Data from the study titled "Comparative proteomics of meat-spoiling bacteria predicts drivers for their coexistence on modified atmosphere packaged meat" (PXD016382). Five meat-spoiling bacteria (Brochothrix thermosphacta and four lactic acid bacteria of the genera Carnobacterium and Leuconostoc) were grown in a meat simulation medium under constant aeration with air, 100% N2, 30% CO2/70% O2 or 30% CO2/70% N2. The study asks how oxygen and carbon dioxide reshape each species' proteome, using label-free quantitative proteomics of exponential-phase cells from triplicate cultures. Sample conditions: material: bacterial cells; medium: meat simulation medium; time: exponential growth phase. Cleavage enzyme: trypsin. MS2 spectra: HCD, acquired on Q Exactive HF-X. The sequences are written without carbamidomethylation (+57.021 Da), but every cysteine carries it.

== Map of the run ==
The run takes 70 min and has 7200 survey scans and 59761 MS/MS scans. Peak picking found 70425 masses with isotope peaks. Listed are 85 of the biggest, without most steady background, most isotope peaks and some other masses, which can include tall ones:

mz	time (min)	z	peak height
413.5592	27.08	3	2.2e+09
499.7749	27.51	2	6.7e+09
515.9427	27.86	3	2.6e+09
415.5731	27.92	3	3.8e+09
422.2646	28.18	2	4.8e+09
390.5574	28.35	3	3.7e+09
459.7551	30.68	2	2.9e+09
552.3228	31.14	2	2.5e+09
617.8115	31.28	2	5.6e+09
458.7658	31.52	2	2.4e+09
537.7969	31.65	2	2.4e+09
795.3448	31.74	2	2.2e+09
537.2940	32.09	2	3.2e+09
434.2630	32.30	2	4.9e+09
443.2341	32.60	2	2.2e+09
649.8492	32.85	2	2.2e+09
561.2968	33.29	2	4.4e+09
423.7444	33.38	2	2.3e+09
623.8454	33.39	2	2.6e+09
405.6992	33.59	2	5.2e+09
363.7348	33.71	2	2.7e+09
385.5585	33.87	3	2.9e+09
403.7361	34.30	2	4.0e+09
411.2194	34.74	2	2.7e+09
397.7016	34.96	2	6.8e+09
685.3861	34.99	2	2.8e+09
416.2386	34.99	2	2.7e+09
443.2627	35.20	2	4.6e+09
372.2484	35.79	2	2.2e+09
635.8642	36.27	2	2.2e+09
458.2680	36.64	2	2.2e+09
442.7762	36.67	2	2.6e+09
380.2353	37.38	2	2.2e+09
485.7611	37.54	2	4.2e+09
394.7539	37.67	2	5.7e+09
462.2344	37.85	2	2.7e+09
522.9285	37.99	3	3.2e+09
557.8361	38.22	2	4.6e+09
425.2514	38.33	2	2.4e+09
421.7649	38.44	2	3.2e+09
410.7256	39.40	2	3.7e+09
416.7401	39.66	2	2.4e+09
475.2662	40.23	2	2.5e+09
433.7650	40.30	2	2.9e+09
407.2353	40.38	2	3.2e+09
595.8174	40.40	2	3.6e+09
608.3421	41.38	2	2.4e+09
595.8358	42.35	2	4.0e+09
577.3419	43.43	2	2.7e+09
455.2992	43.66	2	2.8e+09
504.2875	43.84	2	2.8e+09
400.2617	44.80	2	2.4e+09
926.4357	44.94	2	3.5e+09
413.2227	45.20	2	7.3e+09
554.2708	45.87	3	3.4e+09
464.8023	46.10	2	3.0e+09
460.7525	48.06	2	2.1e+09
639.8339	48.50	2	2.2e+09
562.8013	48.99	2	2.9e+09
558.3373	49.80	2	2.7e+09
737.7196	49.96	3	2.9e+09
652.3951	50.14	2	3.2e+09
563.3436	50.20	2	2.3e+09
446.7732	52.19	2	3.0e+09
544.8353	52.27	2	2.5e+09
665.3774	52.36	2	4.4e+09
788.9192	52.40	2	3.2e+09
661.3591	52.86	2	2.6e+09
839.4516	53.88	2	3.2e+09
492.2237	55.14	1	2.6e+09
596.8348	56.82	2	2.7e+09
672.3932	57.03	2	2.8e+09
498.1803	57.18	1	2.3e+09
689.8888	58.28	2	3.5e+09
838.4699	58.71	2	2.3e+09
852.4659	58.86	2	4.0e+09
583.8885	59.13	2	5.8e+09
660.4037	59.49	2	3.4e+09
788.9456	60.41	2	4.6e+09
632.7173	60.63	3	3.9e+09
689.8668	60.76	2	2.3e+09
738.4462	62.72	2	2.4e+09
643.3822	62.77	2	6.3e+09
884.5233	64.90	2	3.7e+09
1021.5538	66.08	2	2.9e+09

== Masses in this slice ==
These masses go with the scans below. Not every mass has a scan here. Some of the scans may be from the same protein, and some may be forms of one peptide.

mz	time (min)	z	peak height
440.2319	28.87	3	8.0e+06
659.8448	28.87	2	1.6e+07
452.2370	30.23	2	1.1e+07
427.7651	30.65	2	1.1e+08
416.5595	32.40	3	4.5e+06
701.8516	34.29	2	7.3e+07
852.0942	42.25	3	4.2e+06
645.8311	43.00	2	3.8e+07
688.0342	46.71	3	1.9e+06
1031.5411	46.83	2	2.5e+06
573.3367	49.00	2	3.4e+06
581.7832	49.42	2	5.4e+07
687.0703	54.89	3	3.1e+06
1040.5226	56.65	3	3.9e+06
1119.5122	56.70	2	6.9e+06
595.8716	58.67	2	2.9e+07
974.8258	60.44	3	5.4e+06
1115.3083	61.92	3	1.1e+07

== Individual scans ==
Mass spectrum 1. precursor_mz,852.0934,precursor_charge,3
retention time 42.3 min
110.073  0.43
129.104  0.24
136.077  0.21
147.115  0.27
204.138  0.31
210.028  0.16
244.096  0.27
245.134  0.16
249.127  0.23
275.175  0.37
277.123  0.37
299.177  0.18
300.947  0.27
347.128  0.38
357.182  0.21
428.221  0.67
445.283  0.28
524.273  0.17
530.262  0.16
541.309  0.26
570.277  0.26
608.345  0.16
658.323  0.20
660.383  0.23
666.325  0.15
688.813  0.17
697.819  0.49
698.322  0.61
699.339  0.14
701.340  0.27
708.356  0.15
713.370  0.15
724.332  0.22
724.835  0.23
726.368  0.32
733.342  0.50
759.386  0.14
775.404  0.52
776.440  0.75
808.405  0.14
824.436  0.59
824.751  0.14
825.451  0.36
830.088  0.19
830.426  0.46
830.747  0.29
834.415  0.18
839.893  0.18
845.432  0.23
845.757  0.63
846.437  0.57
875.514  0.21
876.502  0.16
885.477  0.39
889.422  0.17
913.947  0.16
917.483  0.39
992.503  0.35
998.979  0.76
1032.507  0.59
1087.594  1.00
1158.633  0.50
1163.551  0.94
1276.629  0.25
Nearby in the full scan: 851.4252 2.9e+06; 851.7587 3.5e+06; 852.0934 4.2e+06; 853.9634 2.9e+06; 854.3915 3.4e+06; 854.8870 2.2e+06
Likeliest peptide: EFVGHGVGPTM[Oxidation]HEAPDVPAYGLAGK via the M+2 peak, highly likely, 95%
Source protein: Methionine aminopeptidase (map, A0A1D2LYX7)
Peaks accounted for:
110.073  0.43 immonium H
129.104  0.24 y1-18
136.077  0.21 immonium Y
147.115  0.27 y1
204.138  0.31 y2
210.028  0.16 unknown
244.096  0.27 unknown
245.134  0.16 unknown
249.127  0.23 a2
275.175  0.37 y3
277.123  0.37 b2
299.177  0.18 int. GLAG
300.947  0.27 unknown
347.128  0.38 unknown
357.182  0.21 unknown
428.221  0.67 unknown
445.283  0.28 y5
524.273  0.17 unknown
530.262  0.16 unknown
541.309  0.26 unknown
570.277  0.26 b5
608.345  0.16 y6
658.323  0.20 unknown
660.383  0.23 unknown
666.325  0.15 unknown
688.813  0.17 b13-18^2+
697.819  0.49 b13^2+
698.322  0.61 b13^2+ isotope
699.339  0.14 unknown
701.340  0.27 unknown
708.356  0.15 b7-18
713.370  0.15 unknown
724.332  0.22 b14-18^2+
724.835  0.23 b14-18^2+ isotope
726.368  0.32 b7
733.342  0.50 b14^2+
759.386  0.14 y23^3+
775.404  0.52 unknown
776.440  0.75 y8
808.405  0.14 unknown
824.436  0.59 unknown
824.751  0.14 unknown
825.451  0.36 unknown
830.088  0.19 p-64^3+
830.426  0.46 p-64^3+ isotope
830.747  0.29 unknown
834.415  0.18 unknown
839.893  0.18 unknown
845.432  0.23 unknown
845.757  0.63 p-17^3+
846.437  0.57 unknown
875.514  0.21 y9
876.502  0.16 unknown
885.477  0.39 unknown
889.422  0.17 unknown
913.947  0.16 y18^2+
917.483  0.39 unknown
992.503  0.35 unknown
998.979  0.76 unknown
1032.507  0.59 unknown
1087.594  1.00 y11
1158.633  0.50 y12
1163.551  0.94 unknown
1276.629  0.25 p^2+

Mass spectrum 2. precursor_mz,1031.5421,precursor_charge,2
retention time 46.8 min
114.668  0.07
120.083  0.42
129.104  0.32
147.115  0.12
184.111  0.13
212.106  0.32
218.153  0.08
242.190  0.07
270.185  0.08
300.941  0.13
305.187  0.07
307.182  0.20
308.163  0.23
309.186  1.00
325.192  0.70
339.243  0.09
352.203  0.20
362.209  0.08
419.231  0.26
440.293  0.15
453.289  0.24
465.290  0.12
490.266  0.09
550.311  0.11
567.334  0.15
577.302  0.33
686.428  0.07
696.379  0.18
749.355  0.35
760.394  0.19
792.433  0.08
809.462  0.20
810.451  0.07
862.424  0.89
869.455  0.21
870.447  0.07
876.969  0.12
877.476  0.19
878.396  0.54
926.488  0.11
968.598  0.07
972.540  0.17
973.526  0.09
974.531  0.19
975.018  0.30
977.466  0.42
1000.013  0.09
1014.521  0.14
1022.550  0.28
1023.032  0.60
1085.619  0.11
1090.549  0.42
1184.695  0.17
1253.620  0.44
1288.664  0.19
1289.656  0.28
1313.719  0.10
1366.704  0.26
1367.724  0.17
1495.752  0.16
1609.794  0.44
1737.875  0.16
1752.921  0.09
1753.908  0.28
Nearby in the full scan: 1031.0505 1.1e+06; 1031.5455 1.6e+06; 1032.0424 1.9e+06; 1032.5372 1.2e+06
Likeliest peptide: NPLKNELYLVEGDSAGGSAK, almost certain, 99%
Source protein: DNA topoisomerase 4 subunit B (parE, A0A1D2L0P2)
Peaks accounted for:
114.668  0.07 unknown
120.083  0.42 unknown
129.104  0.32 y1-18
147.115  0.12 y1
184.111  0.13 a2
212.106  0.32 b2
218.153  0.08 y2
242.190  0.07 int. LK
270.185  0.08 unknown
300.941  0.13 unknown
305.187  0.07 y3
307.182  0.20 b3-18
308.163  0.23 b3-17
309.186  1.00 unknown
325.192  0.70 b3
339.243  0.09 int. PLK
352.203  0.20 unknown
362.209  0.08 y4
419.231  0.26 y5
440.293  0.15 unknown
453.289  0.24 b4
465.290  0.12 unknown
490.266  0.09 y6
550.311  0.11 b5-17
567.334  0.15 b5
577.302  0.33 y7
686.428  0.07 unknown
696.379  0.18 b6
749.355  0.35 y9
760.394  0.19 unknown
792.433  0.08 b7-17
809.462  0.20 b7
810.451  0.07 unknown
862.424  0.89 unknown
869.455  0.21 y17^2+
870.447  0.07 b17-18^2+
876.969  0.12 unknown
877.476  0.19 unknown
878.396  0.54 y10
926.488  0.11 unknown
968.598  0.07 unknown
972.540  0.17 unknown
973.526  0.09 unknown
974.531  0.19 unknown
975.018  0.30 unknown
977.466  0.42 y11
1000.013  0.09 unknown
1014.521  0.14 unknown
1022.550  0.28 unknown
1023.032  0.60 p-17^2+
1085.619  0.11 b9
1090.549  0.42 y12
1184.695  0.17 b10
1253.620  0.44 y13
1288.664  0.19 unknown
1289.656  0.28 unknown
1313.719  0.10 b11
1366.704  0.26 y14
1367.724  0.17 unknown
1495.752  0.16 y15
1609.794  0.44 y16
1737.875  0.16 unknown
1752.921  0.09 unknown
1753.908  0.28 unknown

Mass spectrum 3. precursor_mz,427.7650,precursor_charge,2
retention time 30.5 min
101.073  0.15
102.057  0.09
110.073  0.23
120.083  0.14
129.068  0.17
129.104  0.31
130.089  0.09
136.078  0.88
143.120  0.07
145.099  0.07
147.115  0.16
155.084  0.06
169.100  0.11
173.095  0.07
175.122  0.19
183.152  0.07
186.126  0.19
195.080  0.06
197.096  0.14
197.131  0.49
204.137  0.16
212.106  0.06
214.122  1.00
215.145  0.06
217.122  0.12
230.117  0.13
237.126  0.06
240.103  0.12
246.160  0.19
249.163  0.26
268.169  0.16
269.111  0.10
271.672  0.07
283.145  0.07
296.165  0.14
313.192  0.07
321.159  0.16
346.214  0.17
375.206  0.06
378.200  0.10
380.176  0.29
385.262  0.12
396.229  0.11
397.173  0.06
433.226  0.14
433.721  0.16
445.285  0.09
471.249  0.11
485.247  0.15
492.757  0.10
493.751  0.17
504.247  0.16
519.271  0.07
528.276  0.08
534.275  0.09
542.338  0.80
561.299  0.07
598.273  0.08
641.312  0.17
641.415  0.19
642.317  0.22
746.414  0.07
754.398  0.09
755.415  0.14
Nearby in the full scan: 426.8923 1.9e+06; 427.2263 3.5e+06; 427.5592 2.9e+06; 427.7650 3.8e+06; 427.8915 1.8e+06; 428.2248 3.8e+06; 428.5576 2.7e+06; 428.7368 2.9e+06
Likeliest peptide: VNVPVAQK, almost certain, 98%
Source protein: Uncharacterized protein (BTBSAS_110049, A0A1D2KJ00)
Peaks accounted for:
101.073  0.15 immonium Q
102.057  0.09 unknown
110.073  0.23 unknown
120.083  0.14 unknown
129.068  0.17 unknown
129.104  0.31 y1-18
130.089  0.09 y1-17
136.078  0.88 unknown
143.120  0.07 unknown
145.099  0.07 unknown
147.115  0.16 y1
155.084  0.06 unknown
169.100  0.11 unknown
173.095  0.07 unknown
175.122  0.19 unknown
183.152  0.07 unknown
186.126  0.19 a2
195.080  0.06 unknown
197.096  0.14 b2-17
197.131  0.49 unknown
204.137  0.16 unknown
212.106  0.06 unknown
214.122  1.00 b2
215.145  0.06 unknown
217.122  0.12 unknown
230.117  0.13 unknown
237.126  0.06 unknown
240.103  0.12 unknown
246.160  0.19 unknown
249.163  0.26 unknown
268.169  0.16 int. PVA
269.111  0.10 unknown
271.672  0.07 y5^2+
283.145  0.07 unknown
296.165  0.14 b3-17
313.192  0.07 b3
321.159  0.16 unknown
346.214  0.17 y3
375.206  0.06 unknown
378.200  0.10 unknown
380.176  0.29 unknown
385.262  0.12 unknown
396.229  0.11 int. PVAQ
397.173  0.06 unknown
433.226  0.14 unknown
433.721  0.16 unknown
445.285  0.09 y4
471.249  0.11 unknown
485.247  0.15 unknown
492.757  0.10 unknown
493.751  0.17 unknown
504.247  0.16 unknown
519.271  0.07 unknown
528.276  0.08 unknown
534.275  0.09 unknown
542.338  0.80 y5
561.299  0.07 unknown
598.273  0.08 unknown
641.312  0.17 unknown
641.415  0.19 unknown
642.317  0.22 unknown
746.414  0.07 unknown
754.398  0.09 unknown
755.415  0.14 unknown

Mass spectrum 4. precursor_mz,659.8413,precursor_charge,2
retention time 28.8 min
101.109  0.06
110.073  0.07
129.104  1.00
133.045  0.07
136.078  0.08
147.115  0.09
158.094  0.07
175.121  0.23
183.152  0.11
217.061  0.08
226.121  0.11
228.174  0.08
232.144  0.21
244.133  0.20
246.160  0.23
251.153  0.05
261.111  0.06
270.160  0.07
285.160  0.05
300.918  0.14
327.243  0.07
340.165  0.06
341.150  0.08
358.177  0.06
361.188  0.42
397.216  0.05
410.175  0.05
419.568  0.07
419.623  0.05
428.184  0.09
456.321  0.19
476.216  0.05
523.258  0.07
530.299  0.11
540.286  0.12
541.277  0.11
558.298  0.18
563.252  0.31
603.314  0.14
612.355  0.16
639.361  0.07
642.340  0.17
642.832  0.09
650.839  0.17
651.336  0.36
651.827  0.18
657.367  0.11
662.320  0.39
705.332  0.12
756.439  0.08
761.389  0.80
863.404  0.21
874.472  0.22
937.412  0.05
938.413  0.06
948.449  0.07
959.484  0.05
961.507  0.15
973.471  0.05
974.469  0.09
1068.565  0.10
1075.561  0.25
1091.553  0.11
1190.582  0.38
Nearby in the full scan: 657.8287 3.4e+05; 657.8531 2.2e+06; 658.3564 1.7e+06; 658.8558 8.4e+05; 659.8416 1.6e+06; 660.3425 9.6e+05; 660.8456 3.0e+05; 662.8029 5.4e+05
Likeliest peptide: KDNSIVVSDEGR, almost certain, 99%
Source protein: DNA topoisomerase 4 subunit B (parE, A0A1D2L0P2)
Peaks accounted for:
101.109  0.06 a1
110.073  0.07 unknown
129.104  1.00 unknown
133.045  0.07 unknown
136.078  0.08 unknown
147.115  0.09 unknown
158.094  0.07 y1-17
175.121  0.23 y1
183.152  0.11 unknown
217.061  0.08 unknown
226.121  0.11 b2-18
228.174  0.08 unknown
232.144  0.21 y2
244.133  0.20 b2
246.160  0.23 unknown
251.153  0.05 unknown
261.111  0.06 unknown
270.160  0.07 unknown
285.160  0.05 unknown
300.918  0.14 unknown
327.243  0.07 unknown
340.165  0.06 b3-18
341.150  0.08 b3-17
358.177  0.06 b3
361.188  0.42 y3
397.216  0.05 unknown
410.175  0.05 unknown
419.568  0.07 unknown
419.623  0.05 unknown
428.184  0.09 b4-17
456.321  0.19 unknown
476.216  0.05 y4
523.258  0.07 unknown
530.299  0.11 a5
540.286  0.12 b5-18
541.277  0.11 unknown
558.298  0.18 b5
563.252  0.31 y5
603.314  0.14 unknown
612.355  0.16 unknown
639.361  0.07 b6-18
642.340  0.17 unknown
642.832  0.09 unknown
650.839  0.17 p-18^2+
651.336  0.36 unknown
651.827  0.18 unknown
657.367  0.11 b6
662.320  0.39 y6
705.332  0.12 unknown
756.439  0.08 b7
761.389  0.80 y7
863.404  0.21 unknown
874.472  0.22 y8
937.412  0.05 unknown
938.413  0.06 unknown
948.449  0.07 unknown
959.484  0.05 unknown
961.507  0.15 y9
973.471  0.05 unknown
974.469  0.09 unknown
1068.565  0.10 unknown
1075.561  0.25 y10
1091.553  0.11 unknown
1190.582  0.38 y11

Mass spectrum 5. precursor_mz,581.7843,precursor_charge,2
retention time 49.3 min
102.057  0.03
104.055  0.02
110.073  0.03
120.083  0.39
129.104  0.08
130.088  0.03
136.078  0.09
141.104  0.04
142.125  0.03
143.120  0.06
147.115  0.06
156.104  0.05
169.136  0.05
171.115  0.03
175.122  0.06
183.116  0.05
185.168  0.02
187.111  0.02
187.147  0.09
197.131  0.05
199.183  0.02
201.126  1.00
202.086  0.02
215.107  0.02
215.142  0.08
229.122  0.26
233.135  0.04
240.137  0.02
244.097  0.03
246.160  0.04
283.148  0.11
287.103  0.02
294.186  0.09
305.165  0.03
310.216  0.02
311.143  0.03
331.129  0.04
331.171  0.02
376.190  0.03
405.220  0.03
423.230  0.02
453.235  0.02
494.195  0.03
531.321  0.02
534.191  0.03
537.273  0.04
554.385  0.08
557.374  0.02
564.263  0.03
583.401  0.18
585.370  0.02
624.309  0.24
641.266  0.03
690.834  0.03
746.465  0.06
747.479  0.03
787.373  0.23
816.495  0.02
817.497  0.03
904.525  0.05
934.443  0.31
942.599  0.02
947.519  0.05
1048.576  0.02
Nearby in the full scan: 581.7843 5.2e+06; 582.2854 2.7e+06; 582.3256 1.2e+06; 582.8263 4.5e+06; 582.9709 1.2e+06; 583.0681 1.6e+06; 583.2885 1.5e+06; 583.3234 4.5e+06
Likeliest peptide: DIFYSNEFK, almost certain, 99%
Source protein: Uncharacterized protein (BTBSAS_110049, A0A1D2KJ00)
Peaks accounted for:
102.057  0.03 immonium E
104.055  0.02 unknown
110.073  0.03 unknown
120.083  0.39 immonium F
129.104  0.08 y1-18
130.088  0.03 y1-17
136.078  0.09 immonium Y
141.104  0.04 unknown
142.125  0.03 unknown
143.120  0.06 unknown
147.115  0.06 y1
156.104  0.05 unknown
169.136  0.05 unknown
171.115  0.03 unknown
175.122  0.06 unknown
183.116  0.05 unknown
185.168  0.02 unknown
187.111  0.02 unknown
187.147  0.09 unknown
197.131  0.05 unknown
199.183  0.02 unknown
201.126  1.00 a2
202.086  0.02 int. SN
215.107  0.02 unknown
215.142  0.08 unknown
229.122  0.26 b2
233.135  0.04 unknown
240.137  0.02 unknown
244.097  0.03 int. NE
246.160  0.04 unknown
283.148  0.11 int. FY-28
287.103  0.02 unknown
294.186  0.09 y2
305.165  0.03 unknown
310.216  0.02 unknown
311.143  0.03 int. FY
331.129  0.04 int. SNE
331.171  0.02 unknown
376.190  0.03 b3
405.220  0.03 y3-18
423.230  0.02 y3
453.235  0.02 unknown
494.195  0.03 int. YSNE
531.321  0.02 unknown
534.191  0.03 unknown
537.273  0.04 y4
554.385  0.08 unknown
557.374  0.02 unknown
564.263  0.03 unknown
583.401  0.18 unknown
585.370  0.02 unknown
624.309  0.24 y5
641.266  0.03 unknown
690.834  0.03 unknown
746.465  0.06 unknown
747.479  0.03 unknown
787.373  0.23 y6
816.495  0.02 unknown
817.497  0.03 unknown
904.525  0.05 unknown
934.443  0.31 y7
942.599  0.02 unknown
947.519  0.05 unknown
1048.576  0.02 unknown

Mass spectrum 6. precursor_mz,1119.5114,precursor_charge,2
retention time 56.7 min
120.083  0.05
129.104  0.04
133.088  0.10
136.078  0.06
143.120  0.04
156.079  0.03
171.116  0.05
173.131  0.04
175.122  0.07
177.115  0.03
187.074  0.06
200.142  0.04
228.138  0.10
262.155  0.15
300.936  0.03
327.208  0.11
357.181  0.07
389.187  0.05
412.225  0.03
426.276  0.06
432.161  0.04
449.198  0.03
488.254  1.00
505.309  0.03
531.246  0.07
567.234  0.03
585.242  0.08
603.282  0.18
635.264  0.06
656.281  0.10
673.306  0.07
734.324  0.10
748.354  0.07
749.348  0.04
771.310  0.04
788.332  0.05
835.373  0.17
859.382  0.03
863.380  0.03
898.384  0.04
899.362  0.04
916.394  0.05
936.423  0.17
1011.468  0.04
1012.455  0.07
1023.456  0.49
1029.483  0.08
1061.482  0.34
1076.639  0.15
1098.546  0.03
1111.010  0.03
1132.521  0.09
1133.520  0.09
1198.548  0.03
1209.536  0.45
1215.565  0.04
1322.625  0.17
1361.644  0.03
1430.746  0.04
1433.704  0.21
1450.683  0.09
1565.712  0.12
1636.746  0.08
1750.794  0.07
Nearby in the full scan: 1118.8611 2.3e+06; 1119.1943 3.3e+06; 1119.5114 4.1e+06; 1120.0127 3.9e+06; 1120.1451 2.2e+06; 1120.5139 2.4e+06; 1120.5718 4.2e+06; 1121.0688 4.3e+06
Likeliest peptide: GLGEMNADQLWSTTMDPESR, almost certain, 99%
Source protein: DNA topoisomerase 4 subunit B (parE, A0A1D2L0P2)
Peaks accounted for:
120.083  0.05 unknown
129.104  0.04 unknown
133.088  0.10 unknown
136.078  0.06 unknown
143.120  0.04 a2
156.079  0.03 unknown
171.116  0.05 b2
173.131  0.04 unknown
175.122  0.07 y1
177.115  0.03 unknown
187.074  0.06 int. GE
200.142  0.04 a3
228.138  0.10 b3
262.155  0.15 y2
300.936  0.03 unknown
327.208  0.11 unknown
357.181  0.07 b4
389.187  0.05 unknown
412.225  0.03 unknown
426.276  0.06 unknown
432.161  0.04 int. GEMN
449.198  0.03 unknown
488.254  1.00 y4
505.309  0.03 unknown
531.246  0.07 unknown
567.234  0.03 unknown
585.242  0.08 b6-17
603.282  0.18 y5
635.264  0.06 unknown
656.281  0.10 b7-17
673.306  0.07 b7
734.324  0.10 y6
748.354  0.07 unknown
749.348  0.04 unknown
771.310  0.04 b8-17
788.332  0.05 b8
835.373  0.17 y7
859.382  0.03 unknown
863.380  0.03 unknown
898.384  0.04 b9-18
899.362  0.04 b9-17
916.394  0.05 b9
936.423  0.17 y8
1011.468  0.04 b10-18
1012.455  0.07 b10-17
1023.456  0.49 y9
1029.483  0.08 b10
1061.482  0.34 unknown
1076.639  0.15 unknown
1098.546  0.03 unknown
1111.010  0.03 unknown
1132.521  0.09 unknown
1133.520  0.09 unknown
1198.548  0.03 unknown
1209.536  0.45 y10
1215.565  0.04 b11
1322.625  0.17 y11
1361.644  0.03 unknown
1430.746  0.04 unknown
1433.704  0.21 unknown
1450.683  0.09 y12
1565.712  0.12 y13
1636.746  0.08 y14
1750.794  0.07 y15

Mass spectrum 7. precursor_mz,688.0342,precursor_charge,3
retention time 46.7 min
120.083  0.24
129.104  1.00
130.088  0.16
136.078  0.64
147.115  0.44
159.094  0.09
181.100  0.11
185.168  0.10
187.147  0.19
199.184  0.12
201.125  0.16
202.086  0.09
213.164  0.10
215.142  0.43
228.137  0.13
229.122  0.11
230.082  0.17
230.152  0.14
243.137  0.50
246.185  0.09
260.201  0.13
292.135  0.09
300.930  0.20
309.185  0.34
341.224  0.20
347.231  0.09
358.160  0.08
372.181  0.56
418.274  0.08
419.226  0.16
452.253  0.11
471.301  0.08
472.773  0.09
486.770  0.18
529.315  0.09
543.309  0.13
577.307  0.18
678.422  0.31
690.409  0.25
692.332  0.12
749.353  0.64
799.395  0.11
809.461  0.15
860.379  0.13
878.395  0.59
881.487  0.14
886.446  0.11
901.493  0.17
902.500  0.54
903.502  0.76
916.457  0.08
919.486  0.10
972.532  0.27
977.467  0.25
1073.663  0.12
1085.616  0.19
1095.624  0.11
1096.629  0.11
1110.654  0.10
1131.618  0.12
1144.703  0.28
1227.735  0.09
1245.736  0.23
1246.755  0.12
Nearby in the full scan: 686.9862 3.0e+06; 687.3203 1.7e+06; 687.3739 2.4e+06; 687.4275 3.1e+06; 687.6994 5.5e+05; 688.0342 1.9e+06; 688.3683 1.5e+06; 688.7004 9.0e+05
The same neutral mass as scan 2, at another charge and at about the same time. The peaks in common include scan 2's b7, b9, y1, y5, y7, y9, y10 and y11.
Likeliest peptide: NPLKNELYLVEGDSAGGSAK, highly likely, 90%
Source protein: DNA topoisomerase 4 subunit B (parE, A0A1D2L0P2)
Peaks accounted for:
120.083  0.24 unknown
129.104  1.00 y1-18
130.088  0.16 y1-17
136.078  0.64 immonium Y
147.115  0.44 y1
159.094  0.09 unknown
181.100  0.11 unknown
185.168  0.10 unknown
187.147  0.19 unknown
199.184  0.12 unknown
201.125  0.16 y2-17
202.086  0.09 int. GGS
213.164  0.10 unknown
215.142  0.43 unknown
228.137  0.13 unknown
229.122  0.11 unknown
230.082  0.17 unknown
230.152  0.14 unknown
243.137  0.50 unknown
246.185  0.09 unknown
260.201  0.13 unknown
292.135  0.09 unknown
300.930  0.20 unknown
309.185  0.34 unknown
341.224  0.20 unknown
347.231  0.09 unknown
358.160  0.08 unknown
372.181  0.56 unknown
418.274  0.08 unknown
419.226  0.16 y5
452.253  0.11 unknown
471.301  0.08 unknown
472.773  0.09 unknown
486.770  0.18 b8^2+
529.315  0.09 unknown
543.309  0.13 b9^2+
577.307  0.18 y7
678.422  0.31 unknown
690.409  0.25 unknown
692.332  0.12 y8
749.353  0.64 y9
799.395  0.11 unknown
809.461  0.15 b7
860.379  0.13 y10-18
878.395  0.59 y10
881.487  0.14 unknown
886.446  0.11 unknown
901.493  0.17 unknown
902.500  0.54 unknown
903.502  0.76 unknown
916.457  0.08 unknown
919.486  0.10 unknown
972.532  0.27 b8
977.467  0.25 y11
1073.663  0.12 unknown
1085.616  0.19 b9
1095.624  0.11 unknown
1096.629  0.11 unknown
1110.654  0.10 unknown
1131.618  0.12 unknown
1144.703  0.28 unknown
1227.735  0.09 unknown
1245.736  0.23 unknown
1246.755  0.12 unknown

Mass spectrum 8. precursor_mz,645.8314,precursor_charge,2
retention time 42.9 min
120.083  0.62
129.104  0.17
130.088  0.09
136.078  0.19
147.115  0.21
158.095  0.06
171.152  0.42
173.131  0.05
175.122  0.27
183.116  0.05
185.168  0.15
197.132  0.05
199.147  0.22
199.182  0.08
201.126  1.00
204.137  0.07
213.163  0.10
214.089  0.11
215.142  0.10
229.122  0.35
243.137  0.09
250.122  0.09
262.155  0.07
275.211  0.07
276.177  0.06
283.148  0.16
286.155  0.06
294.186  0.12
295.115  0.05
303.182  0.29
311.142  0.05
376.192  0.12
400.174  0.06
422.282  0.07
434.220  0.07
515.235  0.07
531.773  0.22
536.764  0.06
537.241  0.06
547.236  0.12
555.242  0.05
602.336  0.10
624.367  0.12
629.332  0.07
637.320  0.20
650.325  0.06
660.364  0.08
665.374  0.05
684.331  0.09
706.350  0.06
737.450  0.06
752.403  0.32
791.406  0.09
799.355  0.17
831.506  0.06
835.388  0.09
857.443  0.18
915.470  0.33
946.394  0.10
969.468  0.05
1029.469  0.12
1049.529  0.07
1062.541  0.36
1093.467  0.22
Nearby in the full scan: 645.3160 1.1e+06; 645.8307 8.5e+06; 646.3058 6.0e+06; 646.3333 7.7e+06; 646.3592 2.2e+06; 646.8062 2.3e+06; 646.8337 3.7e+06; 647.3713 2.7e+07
Compared with scan 5, this peptide measures about 128.09 Da heavier. Shared peaks include that scan's b2, b3 and y1. Shifted by that mass: that scan's y2 to 422.282 (y3 here), y4 to 665.374 (y5 here), y5 to 752.403 (y6 here), y6 to 915.470 (y7 here), y7 to 1062.541 (y8 here).
Likeliest peptide: DIFYSNEFKK, almost certain, 99%
Source protein: Uncharacterized protein (BTBSAS_110049, A0A1D2KJ00)
Peaks accounted for:
120.083  0.62 immonium F
129.104  0.17 y1-18
130.088  0.09 y1-17
136.078  0.19 immonium Y
147.115  0.21 y1
158.095  0.06 unknown
171.152  0.42 unknown
173.131  0.05 unknown
175.122  0.27 unknown
183.116  0.05 unknown
185.168  0.15 unknown
197.132  0.05 unknown
199.147  0.22 unknown
199.182  0.08 unknown
201.126  1.00 a2
204.137  0.07 unknown
213.163  0.10 unknown
214.089  0.11 unknown
215.142  0.10 unknown
229.122  0.35 b2
243.137  0.09 unknown
250.122  0.09 unknown
262.155  0.07 unknown
275.211  0.07 y2
276.177  0.06 int. FK
283.148  0.16 int. FY-28
286.155  0.06 unknown
294.186  0.12 unknown
295.115  0.05 unknown
303.182  0.29 unknown
311.142  0.05 int. FY
376.192  0.12 b3
400.174  0.06 unknown
422.282  0.07 y3
434.220  0.07 unknown
515.235  0.07 unknown
531.773  0.22 y8^2+
536.764  0.06 unknown
537.241  0.06 unknown
547.236  0.12 unknown
555.242  0.05 unknown
602.336  0.10 unknown
624.367  0.12 unknown
629.332  0.07 unknown
637.320  0.20 p-17^2+
650.325  0.06 unknown
660.364  0.08 unknown
665.374  0.05 y5
684.331  0.09 unknown
706.350  0.06 unknown
737.450  0.06 unknown
752.403  0.32 y6
791.406  0.09 unknown
799.355  0.17 unknown
831.506  0.06 unknown
835.388  0.09 unknown
857.443  0.18 unknown
915.470  0.33 y7
946.394  0.10 unknown
969.468  0.05 unknown
1029.469  0.12 unknown
1049.529  0.07 unknown
1062.541  0.36 y8
1093.467  0.22 unknown
Probably co-isolated: VVFM[Oxidation]DSSTDFK (2+, m/z 646.31): 199.147 b2, 294.186 y2, 684.331 y6, 799.355 y7, 946.394 y8, 1093.467 y9

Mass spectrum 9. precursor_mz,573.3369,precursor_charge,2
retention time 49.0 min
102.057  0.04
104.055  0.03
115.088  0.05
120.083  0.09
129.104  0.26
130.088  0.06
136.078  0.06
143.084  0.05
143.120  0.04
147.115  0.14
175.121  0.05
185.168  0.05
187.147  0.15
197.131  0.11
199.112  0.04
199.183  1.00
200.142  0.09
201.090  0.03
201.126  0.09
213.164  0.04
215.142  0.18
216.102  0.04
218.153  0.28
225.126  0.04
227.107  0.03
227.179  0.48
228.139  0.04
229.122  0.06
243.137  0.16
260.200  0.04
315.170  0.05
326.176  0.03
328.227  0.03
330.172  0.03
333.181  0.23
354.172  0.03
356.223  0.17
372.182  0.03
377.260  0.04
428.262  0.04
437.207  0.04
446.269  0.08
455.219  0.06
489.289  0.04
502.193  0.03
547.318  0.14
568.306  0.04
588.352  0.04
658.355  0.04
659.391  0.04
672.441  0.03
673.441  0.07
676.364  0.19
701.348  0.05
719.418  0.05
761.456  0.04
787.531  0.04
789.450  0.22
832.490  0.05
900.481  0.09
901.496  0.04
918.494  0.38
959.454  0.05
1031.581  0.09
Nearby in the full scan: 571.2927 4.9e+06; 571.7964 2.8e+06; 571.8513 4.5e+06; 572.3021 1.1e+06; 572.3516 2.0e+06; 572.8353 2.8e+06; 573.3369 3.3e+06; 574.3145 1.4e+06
Likeliest peptide: LLERMGANIK via the M+1 peak, highly likely, 95%
Source protein: 3-phosphoshikimate 1-carboxyvinyltransferase (aroA, A0ABM9V0U9, Leuconostoc gasicomitatum)
Peaks accounted for:
102.057  0.04 immonium E
104.055  0.03 immonium M
115.088  0.05 unknown
120.083  0.09 unknown
129.104  0.26 y1-18
130.088  0.06 y1-17
136.078  0.06 unknown
143.084  0.05 unknown
143.120  0.04 unknown
147.115  0.14 y1
175.121  0.05 unknown
185.168  0.05 unknown
187.147  0.15 unknown
197.131  0.11 unknown
199.112  0.04 unknown
199.183  1.00 a2
200.142  0.09 int. NI-28
201.090  0.03 unknown
201.126  0.09 unknown
213.164  0.04 unknown
215.142  0.18 int. LE-28
216.102  0.04 unknown
218.153  0.28 unknown
225.126  0.04 int. LE-18
227.107  0.03 unknown
227.179  0.48 b2
228.139  0.04 int. NI
229.122  0.06 unknown
243.137  0.16 int. LE
260.200  0.04 y2
315.170  0.05 unknown
326.176  0.03 unknown
328.227  0.03 a3
330.172  0.03 unknown
333.181  0.23 unknown
354.172  0.03 unknown
356.223  0.17 b3
372.182  0.03 unknown
377.260  0.04 unknown
428.262  0.04 unknown
437.207  0.04 unknown
446.269  0.08 unknown
455.219  0.06 unknown
489.289  0.04 unknown
502.193  0.03 unknown
547.318  0.14 unknown
568.306  0.04 unknown
588.352  0.04 unknown
658.355  0.04 unknown
659.391  0.04 unknown
672.441  0.03 unknown
673.441  0.07 unknown
676.364  0.19 unknown
701.348  0.05 unknown
719.418  0.05 unknown
761.456  0.04 unknown
787.531  0.04 unknown
789.450  0.22 y7
832.490  0.05 unknown
900.481  0.09 y8-18
901.496  0.04 unknown
918.494  0.38 y8
959.454  0.05 unknown
1031.581  0.09 y9

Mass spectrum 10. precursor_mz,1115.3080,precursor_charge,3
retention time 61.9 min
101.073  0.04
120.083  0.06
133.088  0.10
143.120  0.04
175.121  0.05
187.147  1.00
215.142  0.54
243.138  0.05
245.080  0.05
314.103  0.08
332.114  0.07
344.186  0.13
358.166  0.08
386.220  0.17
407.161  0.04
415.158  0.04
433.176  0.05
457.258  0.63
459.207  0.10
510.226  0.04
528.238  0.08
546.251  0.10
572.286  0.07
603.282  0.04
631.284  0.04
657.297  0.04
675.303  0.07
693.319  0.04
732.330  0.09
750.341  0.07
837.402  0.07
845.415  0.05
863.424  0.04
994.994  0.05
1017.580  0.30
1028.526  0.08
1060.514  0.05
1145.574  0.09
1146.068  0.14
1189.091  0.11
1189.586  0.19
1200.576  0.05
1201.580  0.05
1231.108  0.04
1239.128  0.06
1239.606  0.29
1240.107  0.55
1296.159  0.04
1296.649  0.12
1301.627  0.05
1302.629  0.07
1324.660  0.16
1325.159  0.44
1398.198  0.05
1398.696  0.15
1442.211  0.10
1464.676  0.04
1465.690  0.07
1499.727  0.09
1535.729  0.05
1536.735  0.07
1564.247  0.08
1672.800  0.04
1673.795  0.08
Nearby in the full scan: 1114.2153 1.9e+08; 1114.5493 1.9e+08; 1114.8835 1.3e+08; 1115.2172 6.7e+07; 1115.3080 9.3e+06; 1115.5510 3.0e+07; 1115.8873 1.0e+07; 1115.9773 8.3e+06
Likeliest peptide: no reliable match

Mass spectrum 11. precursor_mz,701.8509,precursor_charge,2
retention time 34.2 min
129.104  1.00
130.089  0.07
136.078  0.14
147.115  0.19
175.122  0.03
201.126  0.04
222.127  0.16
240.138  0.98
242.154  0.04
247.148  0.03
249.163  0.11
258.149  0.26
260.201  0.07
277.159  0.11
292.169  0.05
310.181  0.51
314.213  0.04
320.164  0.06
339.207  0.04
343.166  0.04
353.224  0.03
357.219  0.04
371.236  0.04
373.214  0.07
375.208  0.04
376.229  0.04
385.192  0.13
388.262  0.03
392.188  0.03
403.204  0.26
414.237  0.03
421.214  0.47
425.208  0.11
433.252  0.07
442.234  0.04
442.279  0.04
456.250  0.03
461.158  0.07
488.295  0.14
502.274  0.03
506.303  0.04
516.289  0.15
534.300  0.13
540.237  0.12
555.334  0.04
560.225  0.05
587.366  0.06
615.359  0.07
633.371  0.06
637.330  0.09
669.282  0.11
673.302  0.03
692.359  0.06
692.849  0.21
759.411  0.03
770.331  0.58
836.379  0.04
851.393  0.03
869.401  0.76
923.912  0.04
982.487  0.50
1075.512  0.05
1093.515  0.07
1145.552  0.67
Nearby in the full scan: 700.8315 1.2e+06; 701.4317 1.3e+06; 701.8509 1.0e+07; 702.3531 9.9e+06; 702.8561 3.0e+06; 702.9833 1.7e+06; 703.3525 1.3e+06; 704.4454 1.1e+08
Likeliest peptide: EKYIVTEDDYK, almost certain, 99%
Source protein: Uncharacterized protein (BTBSAS_110049, A0A1D2KJ00)
Peaks accounted for:
129.104  1.00 y1-18
130.089  0.07 y1-17
136.078  0.14 immonium Y
147.115  0.19 y1
175.122  0.03 unknown
201.126  0.04 int. VT
222.127  0.16 unknown
240.138  0.98 b2-18
242.154  0.04 unknown
247.148  0.03 unknown
249.163  0.11 int. YI-28
258.149  0.26 b2
260.201  0.07 unknown
277.159  0.11 int. YI
292.169  0.05 y2-18
310.181  0.51 y2
314.213  0.04 int. IVT
320.164  0.06 unknown
339.207  0.04 unknown
343.166  0.04 unknown
353.224  0.03 unknown
357.219  0.04 unknown
371.236  0.04 unknown
373.214  0.07 unknown
375.208  0.04 unknown
376.229  0.04 int. YIV
385.192  0.13 unknown
388.262  0.03 unknown
392.188  0.03 unknown
403.204  0.26 b3-18
414.237  0.03 unknown
421.214  0.47 b3
425.208  0.11 y3
433.252  0.07 unknown
442.234  0.04 unknown
442.279  0.04 unknown
456.250  0.03 unknown
461.158  0.07 int. TEDD
488.295  0.14 unknown
502.274  0.03 unknown
506.303  0.04 a4
516.289  0.15 b4-18
534.300  0.13 b4
540.237  0.12 y4
555.334  0.04 unknown
560.225  0.05 unknown
587.366  0.06 unknown
615.359  0.07 b5-18
633.371  0.06 b5
637.330  0.09 y10^2+
669.282  0.11 y5
673.302  0.03 unknown
692.359  0.06 unknown
692.849  0.21 p-18^2+
759.411  0.03 unknown
770.331  0.58 y6
836.379  0.04 unknown
851.393  0.03 y7-18
869.401  0.76 y7
923.912  0.04 unknown
982.487  0.50 y8
1075.512  0.05 b9-18
1093.515  0.07 b9
1145.552  0.67 y9

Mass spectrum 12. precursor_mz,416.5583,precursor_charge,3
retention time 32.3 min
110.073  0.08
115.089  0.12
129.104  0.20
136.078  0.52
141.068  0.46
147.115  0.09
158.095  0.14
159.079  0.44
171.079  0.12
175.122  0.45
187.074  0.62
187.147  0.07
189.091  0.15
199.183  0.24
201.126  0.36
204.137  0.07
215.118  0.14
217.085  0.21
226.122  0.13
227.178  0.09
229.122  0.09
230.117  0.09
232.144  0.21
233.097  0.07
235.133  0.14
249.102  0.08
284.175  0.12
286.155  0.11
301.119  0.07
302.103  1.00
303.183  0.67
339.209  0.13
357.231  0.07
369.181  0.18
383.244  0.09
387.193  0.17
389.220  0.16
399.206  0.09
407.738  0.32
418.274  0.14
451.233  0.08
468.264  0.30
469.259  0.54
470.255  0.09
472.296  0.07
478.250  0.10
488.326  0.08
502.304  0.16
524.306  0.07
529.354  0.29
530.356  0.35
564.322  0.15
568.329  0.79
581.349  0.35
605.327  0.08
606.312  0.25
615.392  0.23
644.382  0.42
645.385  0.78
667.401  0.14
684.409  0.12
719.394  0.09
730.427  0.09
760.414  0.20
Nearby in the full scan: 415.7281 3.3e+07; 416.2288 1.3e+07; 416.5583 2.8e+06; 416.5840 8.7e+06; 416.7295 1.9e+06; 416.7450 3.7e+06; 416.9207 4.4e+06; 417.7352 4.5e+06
Likeliest peptide: EVPYVNAWAAK, about even, 60% / another sequence or form, about even, 40%
Source protein: D-lactate dehydrogenase (C122C_0048, A0ABP2B8N0, Leuconostoc gasicomitatum), if the peptide is right
Peaks accounted for:
110.073  0.08 unknown
115.089  0.12 unknown
129.104  0.20 unknown
136.078  0.52 immonium Y
141.068  0.46 unknown
147.115  0.09 y1
158.095  0.14 unknown
159.079  0.44 unknown
171.079  0.12 unknown
175.122  0.45 unknown
187.074  0.62 unknown
187.147  0.07 unknown
189.091  0.15 unknown
199.183  0.24 unknown
201.126  0.36 a2
204.137  0.07 unknown
215.118  0.14 unknown
217.085  0.21 unknown
226.122  0.13 unknown
227.178  0.09 unknown
229.122  0.09 b2
230.117  0.09 unknown
232.144  0.21 unknown
233.097  0.07 unknown
235.133  0.14 unknown
249.102  0.08 unknown
284.175  0.12 unknown
286.155  0.11 unknown
301.119  0.07 unknown
302.103  1.00 unknown
303.183  0.67 unknown
339.209  0.13 unknown
357.231  0.07 unknown
369.181  0.18 unknown
383.244  0.09 unknown
387.193  0.17 unknown
389.220  0.16 unknown
399.206  0.09 unknown
407.738  0.32 unknown
418.274  0.14 unknown
451.233  0.08 unknown
468.264  0.30 unknown
469.259  0.54 unknown
470.255  0.09 unknown
472.296  0.07 unknown
478.250  0.10 unknown
488.326  0.08 unknown
502.304  0.16 unknown
524.306  0.07 unknown
529.354  0.29 unknown
530.356  0.35 unknown
564.322  0.15 unknown
568.329  0.79 unknown
581.349  0.35 unknown
605.327  0.08 unknown
606.312  0.25 unknown
615.392  0.23 unknown
644.382  0.42 unknown
645.385  0.78 unknown
667.401  0.14 unknown
684.409  0.12 unknown
719.394  0.09 unknown
730.427  0.09 unknown
760.414  0.20 unknown

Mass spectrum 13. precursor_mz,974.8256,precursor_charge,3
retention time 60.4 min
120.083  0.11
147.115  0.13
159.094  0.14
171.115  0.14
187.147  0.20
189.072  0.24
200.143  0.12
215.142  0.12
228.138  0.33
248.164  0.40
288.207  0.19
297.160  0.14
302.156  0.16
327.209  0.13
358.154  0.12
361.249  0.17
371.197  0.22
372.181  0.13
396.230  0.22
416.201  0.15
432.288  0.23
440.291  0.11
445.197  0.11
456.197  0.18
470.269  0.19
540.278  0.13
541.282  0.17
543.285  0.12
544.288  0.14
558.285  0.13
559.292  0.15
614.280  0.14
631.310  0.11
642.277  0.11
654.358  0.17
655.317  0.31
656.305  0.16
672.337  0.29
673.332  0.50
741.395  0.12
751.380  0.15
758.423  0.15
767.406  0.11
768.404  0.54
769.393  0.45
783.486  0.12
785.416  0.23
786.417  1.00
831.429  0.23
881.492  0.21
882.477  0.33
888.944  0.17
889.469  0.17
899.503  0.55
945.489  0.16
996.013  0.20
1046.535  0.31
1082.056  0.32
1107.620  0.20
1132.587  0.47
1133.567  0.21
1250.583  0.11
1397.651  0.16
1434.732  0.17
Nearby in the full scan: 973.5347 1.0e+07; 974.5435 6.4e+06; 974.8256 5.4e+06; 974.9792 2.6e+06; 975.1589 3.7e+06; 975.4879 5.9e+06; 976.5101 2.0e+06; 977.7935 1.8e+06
Likeliest peptide: MGLNGWTATTIDGGLSCQFEHTLAITK, almost certain, 99%
Source protein: Methionine aminopeptidase (map, A0A1D2LYX7)
Peaks accounted for:
120.083  0.11 immonium F
147.115  0.13 y1
159.094  0.14 immonium W
171.115  0.14 unknown
187.147  0.20 unknown
189.072  0.24 b2
200.143  0.12 unknown
215.142  0.12 unknown
228.138  0.33 int. GGL
248.164  0.40 y2
288.207  0.19 unknown
297.160  0.14 unknown
302.156  0.16 b3
327.209  0.13 unknown
358.154  0.12 int. NGW
361.249  0.17 y3
371.197  0.22 unknown
372.181  0.13 unknown
396.230  0.22 unknown
416.201  0.15 b4
432.288  0.23 y4
440.291  0.11 unknown
445.197  0.11 unknown
456.197  0.18 b5-17
470.269  0.19 unknown
540.278  0.13 unknown
541.282  0.17 unknown
543.285  0.12 unknown
544.288  0.14 unknown
558.285  0.13 unknown
559.292  0.15 unknown
614.280  0.14 unknown
631.310  0.11 unknown
642.277  0.11 b6-17
654.358  0.17 unknown
655.317  0.31 unknown
656.305  0.16 unknown
672.337  0.29 unknown
673.332  0.50 unknown
741.395  0.12 unknown
751.380  0.15 unknown
758.423  0.15 unknown
767.406  0.11 unknown
768.404  0.54 unknown
769.393  0.45 unknown
783.486  0.12 y7
785.416  0.23 unknown
786.417  1.00 unknown
831.429  0.23 y15^2+
881.492  0.21 unknown
882.477  0.33 unknown
888.944  0.17 y16^2+
889.469  0.17 unknown
899.503  0.55 unknown
945.489  0.16 y17^2+
996.013  0.20 y18^2+
1046.535  0.31 y19^2+
1082.056  0.32 y20^2+
1107.620  0.20 unknown
1132.587  0.47 y21^2+
1133.567  0.21 unknown
1250.583  0.11 unknown
1397.651  0.16 unknown
1434.732  0.17 y12
Probably co-isolated: IVNLLFSSQDEWGNLSK (2+, m/z 975.52): 327.209 b3, 440.291 b4, 1250.583 y11, 1397.651 y12

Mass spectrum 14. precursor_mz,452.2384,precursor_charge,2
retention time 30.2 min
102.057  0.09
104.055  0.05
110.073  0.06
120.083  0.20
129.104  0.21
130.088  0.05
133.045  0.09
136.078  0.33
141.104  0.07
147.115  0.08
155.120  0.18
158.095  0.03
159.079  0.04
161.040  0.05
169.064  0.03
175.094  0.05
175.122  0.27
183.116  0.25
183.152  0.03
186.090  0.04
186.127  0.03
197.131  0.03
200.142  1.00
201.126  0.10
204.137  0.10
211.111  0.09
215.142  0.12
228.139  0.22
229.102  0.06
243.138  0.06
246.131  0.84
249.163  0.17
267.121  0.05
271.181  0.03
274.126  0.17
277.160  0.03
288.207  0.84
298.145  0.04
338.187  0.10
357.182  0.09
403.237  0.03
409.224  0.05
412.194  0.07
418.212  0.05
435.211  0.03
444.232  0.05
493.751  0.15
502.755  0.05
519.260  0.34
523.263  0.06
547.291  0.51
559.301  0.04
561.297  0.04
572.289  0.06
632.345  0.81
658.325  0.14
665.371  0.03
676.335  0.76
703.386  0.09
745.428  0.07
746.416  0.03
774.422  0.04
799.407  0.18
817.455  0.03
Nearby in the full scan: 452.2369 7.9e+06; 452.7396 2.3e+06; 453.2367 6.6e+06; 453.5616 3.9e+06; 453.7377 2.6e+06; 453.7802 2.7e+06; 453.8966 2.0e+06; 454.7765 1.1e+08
Likeliest peptide: NLEGSDIR, almost certain, 99%
Source protein: DNA topoisomerase 4 subunit B (parE, A0A1D2L0P2)
Peaks accounted for:
102.057  0.09 immonium E
104.055  0.05 unknown
110.073  0.06 unknown
120.083  0.20 unknown
129.104  0.21 unknown
130.088  0.05 unknown
133.045  0.09 unknown
136.078  0.33 unknown
141.104  0.07 unknown
147.115  0.08 unknown
155.120  0.18 unknown
158.095  0.03 y1-17
159.079  0.04 unknown
161.040  0.05 unknown
169.064  0.03 unknown
175.094  0.05 unknown
175.122  0.27 y1
183.116  0.25 unknown
183.152  0.03 unknown
186.090  0.04 unknown
186.127  0.03 unknown
197.131  0.03 unknown
200.142  1.00 a2
201.126  0.10 unknown
204.137  0.10 unknown
211.111  0.09 b2-17
215.142  0.12 unknown
228.139  0.22 b2
229.102  0.06 unknown
243.138  0.06 unknown
246.131  0.84 unknown
249.163  0.17 unknown
267.121  0.05 unknown
271.181  0.03 y2-17
274.126  0.17 unknown
277.160  0.03 unknown
288.207  0.84 y2
298.145  0.04 unknown
338.187  0.10 unknown
357.182  0.09 b3
403.237  0.03 y3
409.224  0.05 unknown
412.194  0.07 unknown
418.212  0.05 unknown
435.211  0.03 unknown
444.232  0.05 unknown
493.751  0.15 unknown
502.755  0.05 unknown
519.260  0.34 unknown
523.263  0.06 unknown
547.291  0.51 y5
559.301  0.04 unknown
561.297  0.04 unknown
572.289  0.06 unknown
632.345  0.81 unknown
658.325  0.14 y6-18
665.371  0.03 unknown
676.335  0.76 y6
703.386  0.09 unknown
745.428  0.07 unknown
746.416  0.03 unknown
774.422  0.04 unknown
799.407  0.18 unknown
817.455  0.03 unknown

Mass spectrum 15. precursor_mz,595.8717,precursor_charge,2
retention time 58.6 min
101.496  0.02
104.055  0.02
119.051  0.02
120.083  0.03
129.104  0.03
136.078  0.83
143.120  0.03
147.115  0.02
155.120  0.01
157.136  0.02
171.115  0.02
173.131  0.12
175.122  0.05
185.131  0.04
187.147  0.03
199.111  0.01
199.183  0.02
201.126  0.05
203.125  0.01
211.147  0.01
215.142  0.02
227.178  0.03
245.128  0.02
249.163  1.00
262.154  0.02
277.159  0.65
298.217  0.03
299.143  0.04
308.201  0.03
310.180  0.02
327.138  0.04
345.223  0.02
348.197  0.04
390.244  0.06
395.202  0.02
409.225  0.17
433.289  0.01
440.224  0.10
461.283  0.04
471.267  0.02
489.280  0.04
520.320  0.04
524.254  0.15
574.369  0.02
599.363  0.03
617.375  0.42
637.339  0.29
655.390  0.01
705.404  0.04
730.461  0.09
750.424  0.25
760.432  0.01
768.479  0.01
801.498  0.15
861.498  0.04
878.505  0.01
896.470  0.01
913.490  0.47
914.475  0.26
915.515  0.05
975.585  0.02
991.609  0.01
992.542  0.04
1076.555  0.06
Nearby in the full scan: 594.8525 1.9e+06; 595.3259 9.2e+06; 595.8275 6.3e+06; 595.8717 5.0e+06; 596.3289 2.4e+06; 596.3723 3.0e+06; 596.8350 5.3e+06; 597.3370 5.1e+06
Likeliest peptide: IYIALPPLYK, almost certain, 99%
Source protein: DNA topoisomerase 4 subunit B (parE, A0A1D2L0P2)
Peaks accounted for:
101.496  0.02 unknown
104.055  0.02 unknown
119.051  0.02 unknown
120.083  0.03 unknown
129.104  0.03 y1-18
136.078  0.83 immonium Y
143.120  0.03 unknown
147.115  0.02 y1
155.120  0.01 unknown
157.136  0.02 int. IA-28
171.115  0.02 unknown
173.131  0.12 unknown
175.122  0.05 unknown
185.131  0.04 int. IA
187.147  0.03 unknown
199.111  0.01 unknown
199.183  0.02 unknown
201.126  0.05 unknown
203.125  0.01 unknown
211.147  0.01 int. LP
215.142  0.02 unknown
227.178  0.03 unknown
245.128  0.02 unknown
249.163  1.00 a2
262.154  0.02 unknown
277.159  0.65 b2
298.217  0.03 int. IAL
299.143  0.04 unknown
308.201  0.03 int. LPP
310.180  0.02 y2
327.138  0.04 unknown
345.223  0.02 unknown
348.197  0.04 int. YIA
390.244  0.06 b3
395.202  0.02 unknown
409.225  0.17 unknown
433.289  0.01 a4
440.224  0.10 unknown
461.283  0.04 b4
471.267  0.02 int. PPLY
489.280  0.04 unknown
520.320  0.04 y4
524.254  0.15 unknown
574.369  0.02 b5
599.363  0.03 unknown
617.375  0.42 y5
637.339  0.29 unknown
655.390  0.01 unknown
705.404  0.04 unknown
730.461  0.09 y6
750.424  0.25 unknown
760.432  0.01 unknown
768.479  0.01 b7
801.498  0.15 y7
861.498  0.04 unknown
878.505  0.01 unknown
896.470  0.01 unknown
913.490  0.47 unknown
914.475  0.26 unknown
915.515  0.05 unknown
975.585  0.02 unknown
991.609  0.01 unknown
992.542  0.04 unknown
1076.555  0.06 unknown
Probably co-isolated: LYYLLDFSR (2+, m/z 595.33): 175.122 y1, 262.154 y2, 409.225 y3, 440.224 b3, 524.254 y4, 637.339 y5, 750.424 y6, 913.490 y7, 1076.555 y8

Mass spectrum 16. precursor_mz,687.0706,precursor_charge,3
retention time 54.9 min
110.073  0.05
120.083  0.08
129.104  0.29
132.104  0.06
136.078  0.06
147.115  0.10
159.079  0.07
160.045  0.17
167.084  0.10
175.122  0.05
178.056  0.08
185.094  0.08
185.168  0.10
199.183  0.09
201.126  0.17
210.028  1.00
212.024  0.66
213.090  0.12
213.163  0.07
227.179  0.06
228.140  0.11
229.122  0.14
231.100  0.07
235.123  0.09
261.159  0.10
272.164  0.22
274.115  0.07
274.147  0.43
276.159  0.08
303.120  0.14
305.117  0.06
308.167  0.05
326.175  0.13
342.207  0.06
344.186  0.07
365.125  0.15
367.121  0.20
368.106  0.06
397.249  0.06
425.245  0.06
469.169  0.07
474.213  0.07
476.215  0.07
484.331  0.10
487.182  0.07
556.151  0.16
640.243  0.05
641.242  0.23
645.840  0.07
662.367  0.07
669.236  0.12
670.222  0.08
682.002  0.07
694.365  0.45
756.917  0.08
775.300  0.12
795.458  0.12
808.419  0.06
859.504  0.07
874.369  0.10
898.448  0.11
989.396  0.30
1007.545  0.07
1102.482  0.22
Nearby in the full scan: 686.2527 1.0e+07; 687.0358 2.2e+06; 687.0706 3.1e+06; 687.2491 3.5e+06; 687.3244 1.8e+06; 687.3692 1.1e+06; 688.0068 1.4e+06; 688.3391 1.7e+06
Likeliest peptide: DIIKPGITTLEIDKFVEK, highly likely, 90%
Source protein: Methionine aminopeptidase (map, A0A1D2LYX7)
Peaks accounted for:
110.073  0.05 unknown
120.083  0.08 immonium F
129.104  0.29 y1-18
132.104  0.06 unknown
136.078  0.06 unknown
147.115  0.10 y1
159.079  0.07 unknown
160.045  0.17 unknown
167.084  0.10 unknown
175.122  0.05 unknown
178.056  0.08 unknown
185.094  0.08 unknown
185.168  0.10 unknown
199.183  0.09 unknown
201.126  0.17 a2
210.028  1.00 unknown
212.024  0.66 unknown
213.090  0.12 unknown
213.163  0.07 unknown
227.179  0.06 unknown
228.140  0.11 unknown
229.122  0.14 b2
231.100  0.07 unknown
235.123  0.09 unknown
261.159  0.10 unknown
272.164  0.22 unknown
274.115  0.07 unknown
274.147  0.43 unknown
276.159  0.08 y2
303.120  0.14 unknown
305.117  0.06 unknown
308.167  0.05 unknown
326.175  0.13 unknown
342.207  0.06 b3
344.186  0.07 unknown
365.125  0.15 unknown
367.121  0.20 unknown
368.106  0.06 unknown
397.249  0.06 unknown
425.245  0.06 unknown
469.169  0.07 unknown
474.213  0.07 unknown
476.215  0.07 unknown
484.331  0.10 unknown
487.182  0.07 unknown
556.151  0.16 unknown
640.243  0.05 unknown
641.242  0.23 unknown
645.840  0.07 unknown
662.367  0.07 unknown
669.236  0.12 unknown
670.222  0.08 unknown
682.002  0.07 unknown
694.365  0.45 unknown
756.917  0.08 unknown
775.300  0.12 unknown
795.458  0.12 y14^2+
808.419  0.06 unknown
859.504  0.07 y15^2+
874.369  0.10 unknown
898.448  0.11 unknown
989.396  0.30 unknown
1007.545  0.07 unknown
1102.482  0.22 unknown

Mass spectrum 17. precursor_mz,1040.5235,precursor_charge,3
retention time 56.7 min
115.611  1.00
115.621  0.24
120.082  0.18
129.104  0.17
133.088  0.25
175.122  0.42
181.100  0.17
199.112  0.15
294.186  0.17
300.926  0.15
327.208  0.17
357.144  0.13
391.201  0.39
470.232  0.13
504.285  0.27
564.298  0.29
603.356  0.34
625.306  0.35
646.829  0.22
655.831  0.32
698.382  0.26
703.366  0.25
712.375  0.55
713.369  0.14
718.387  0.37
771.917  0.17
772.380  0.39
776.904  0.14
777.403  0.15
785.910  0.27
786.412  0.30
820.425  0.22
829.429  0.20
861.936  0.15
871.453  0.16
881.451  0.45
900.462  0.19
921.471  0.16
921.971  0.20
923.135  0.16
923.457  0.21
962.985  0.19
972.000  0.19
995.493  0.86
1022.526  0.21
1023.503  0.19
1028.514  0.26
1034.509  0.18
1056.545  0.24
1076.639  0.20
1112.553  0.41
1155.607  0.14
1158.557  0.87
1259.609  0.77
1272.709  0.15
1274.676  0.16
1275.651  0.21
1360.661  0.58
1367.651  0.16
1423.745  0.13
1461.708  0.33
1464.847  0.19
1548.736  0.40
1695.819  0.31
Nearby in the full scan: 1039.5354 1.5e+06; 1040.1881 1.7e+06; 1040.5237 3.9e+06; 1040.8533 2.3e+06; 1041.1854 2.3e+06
Likeliest peptide: N[Deamidated]GTTLHFKPDPTIFSTTTYNYDVLSER via the M+1 peak, highly likely, 90%
Source protein: DNA topoisomerase 4 subunit B (parE, A0A1D2L0P2)
Peaks accounted for:
115.611  1.00 unknown
115.621  0.24 unknown
120.082  0.18 immonium F
129.104  0.17 unknown
133.088  0.25 unknown
175.122  0.42 y1
181.100  0.17 int. PT-18
199.112  0.15 int. PT
294.186  0.17 unknown
300.926  0.15 unknown
327.208  0.17 unknown
357.144  0.13 b4-18
391.201  0.39 y3
470.232  0.13 b5-18
504.285  0.27 y4
564.298  0.29 unknown
603.356  0.34 y5
625.306  0.35 b6
646.829  0.22 b12-18^2+
655.831  0.32 b12^2+
698.382  0.26 unknown
703.366  0.25 b13-18^2+
712.375  0.55 b13^2+
713.369  0.14 unknown
718.387  0.37 y6
771.917  0.17 unknown
772.380  0.39 b7
776.904  0.14 b14-18^2+
777.403  0.15 b14-17^2+
785.910  0.27 b14^2+
786.412  0.30 b14^2+ isotope
820.425  0.22 b15-18^2+
829.429  0.20 b15^2+
861.936  0.15 unknown
871.453  0.16 unknown
881.451  0.45 y7
900.462  0.19 b8
921.471  0.16 b17-18^2+
921.971  0.20 b17-17^2+
923.135  0.16 unknown
923.457  0.21 unknown
962.985  0.19 unknown
972.000  0.19 b18-18^2+
995.493  0.86 y8
1022.526  0.21 unknown
1023.503  0.19 unknown
1028.514  0.26 unknown
1034.509  0.18 p-17^3+
1056.545  0.24 unknown
1076.639  0.20 unknown
1112.553  0.41 b10
1155.607  0.14 unknown
1158.557  0.87 y9
1259.609  0.77 y10
1272.709  0.15 unknown
1274.676  0.16 unknown
1275.651  0.21 unknown
1360.661  0.58 y11
1367.651  0.16 unknown
1423.745  0.13 b13
1461.708  0.33 y12
1464.847  0.19 unknown
1548.736  0.40 y13
1695.819  0.31 y14

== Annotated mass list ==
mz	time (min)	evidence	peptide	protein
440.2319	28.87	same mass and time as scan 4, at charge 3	KDNSIVVSDEGR	parE
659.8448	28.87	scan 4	KDNSIVVSDEGR	parE
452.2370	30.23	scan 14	NLEGSDIR	parE
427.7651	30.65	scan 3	VNVPVAQK	Uncharacterized protein (A0A1D2KJ00)
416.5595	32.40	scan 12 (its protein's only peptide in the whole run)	EVPYVNAWAAK (uncertain)	D-lactate dehydrogenase (A0ABP2B8N0), if the peptide is right (rests on one peptide)
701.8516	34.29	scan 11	EKYIVTEDDYK	Uncharacterized protein (A0A1D2KJ00)
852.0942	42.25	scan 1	EFVGHGVGPTM[Oxidation]HEAPDVPAYGLAGK via the M+2 peak	map
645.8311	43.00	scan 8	DIFYSNEFKK	Uncharacterized protein (A0A1D2KJ00)
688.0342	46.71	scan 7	NPLKNELYLVEGDSAGGSAK	parE
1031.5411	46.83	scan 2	NPLKNELYLVEGDSAGGSAK	parE
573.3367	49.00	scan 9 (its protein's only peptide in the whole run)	LLERMGANIK via the M+1 peak	aroA (rests on one peptide)
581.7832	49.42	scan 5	DIFYSNEFK	Uncharacterized protein (A0A1D2KJ00)
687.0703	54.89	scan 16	DIIKPGITTLEIDKFVEK	map
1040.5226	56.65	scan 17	N[Deamidated]GTTLHFKPDPTIFSTTTYNYDVLSER via the M+1 peak	parE
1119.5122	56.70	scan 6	GLGEMNADQLWSTTMDPESR	parE
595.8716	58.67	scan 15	IYIALPPLYK	parE
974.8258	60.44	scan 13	MGLNGWTATTIDGGLSCQFEHTLAITK	map
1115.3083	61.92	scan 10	unassigned	-

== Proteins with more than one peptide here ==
- Scans 1, 13 and 16: 3 peptides of Methionine aminopeptidase (map, A0A1D2LYX7). These scans cover residues 29-46, 164-188 and 213-239 of its 254 residues.
- Scans 2, 4, 6, 7, 14, 15 and 17: 6 peptides of DNA topoisomerase 4 subunit B (parE, A0A1D2L0P2). These scans cover residues 67-78, 165-191, 310-317, 419-438, 531-540 and 578-597 of its 659 residues.
- Scans 3, 5, 8 and 11: 4 peptides of Uncharacterized protein (BTBSAS_110049, A0A1D2KJ00). These scans cover residues 19-28, 115-122 and 152-162 of its 176 residues.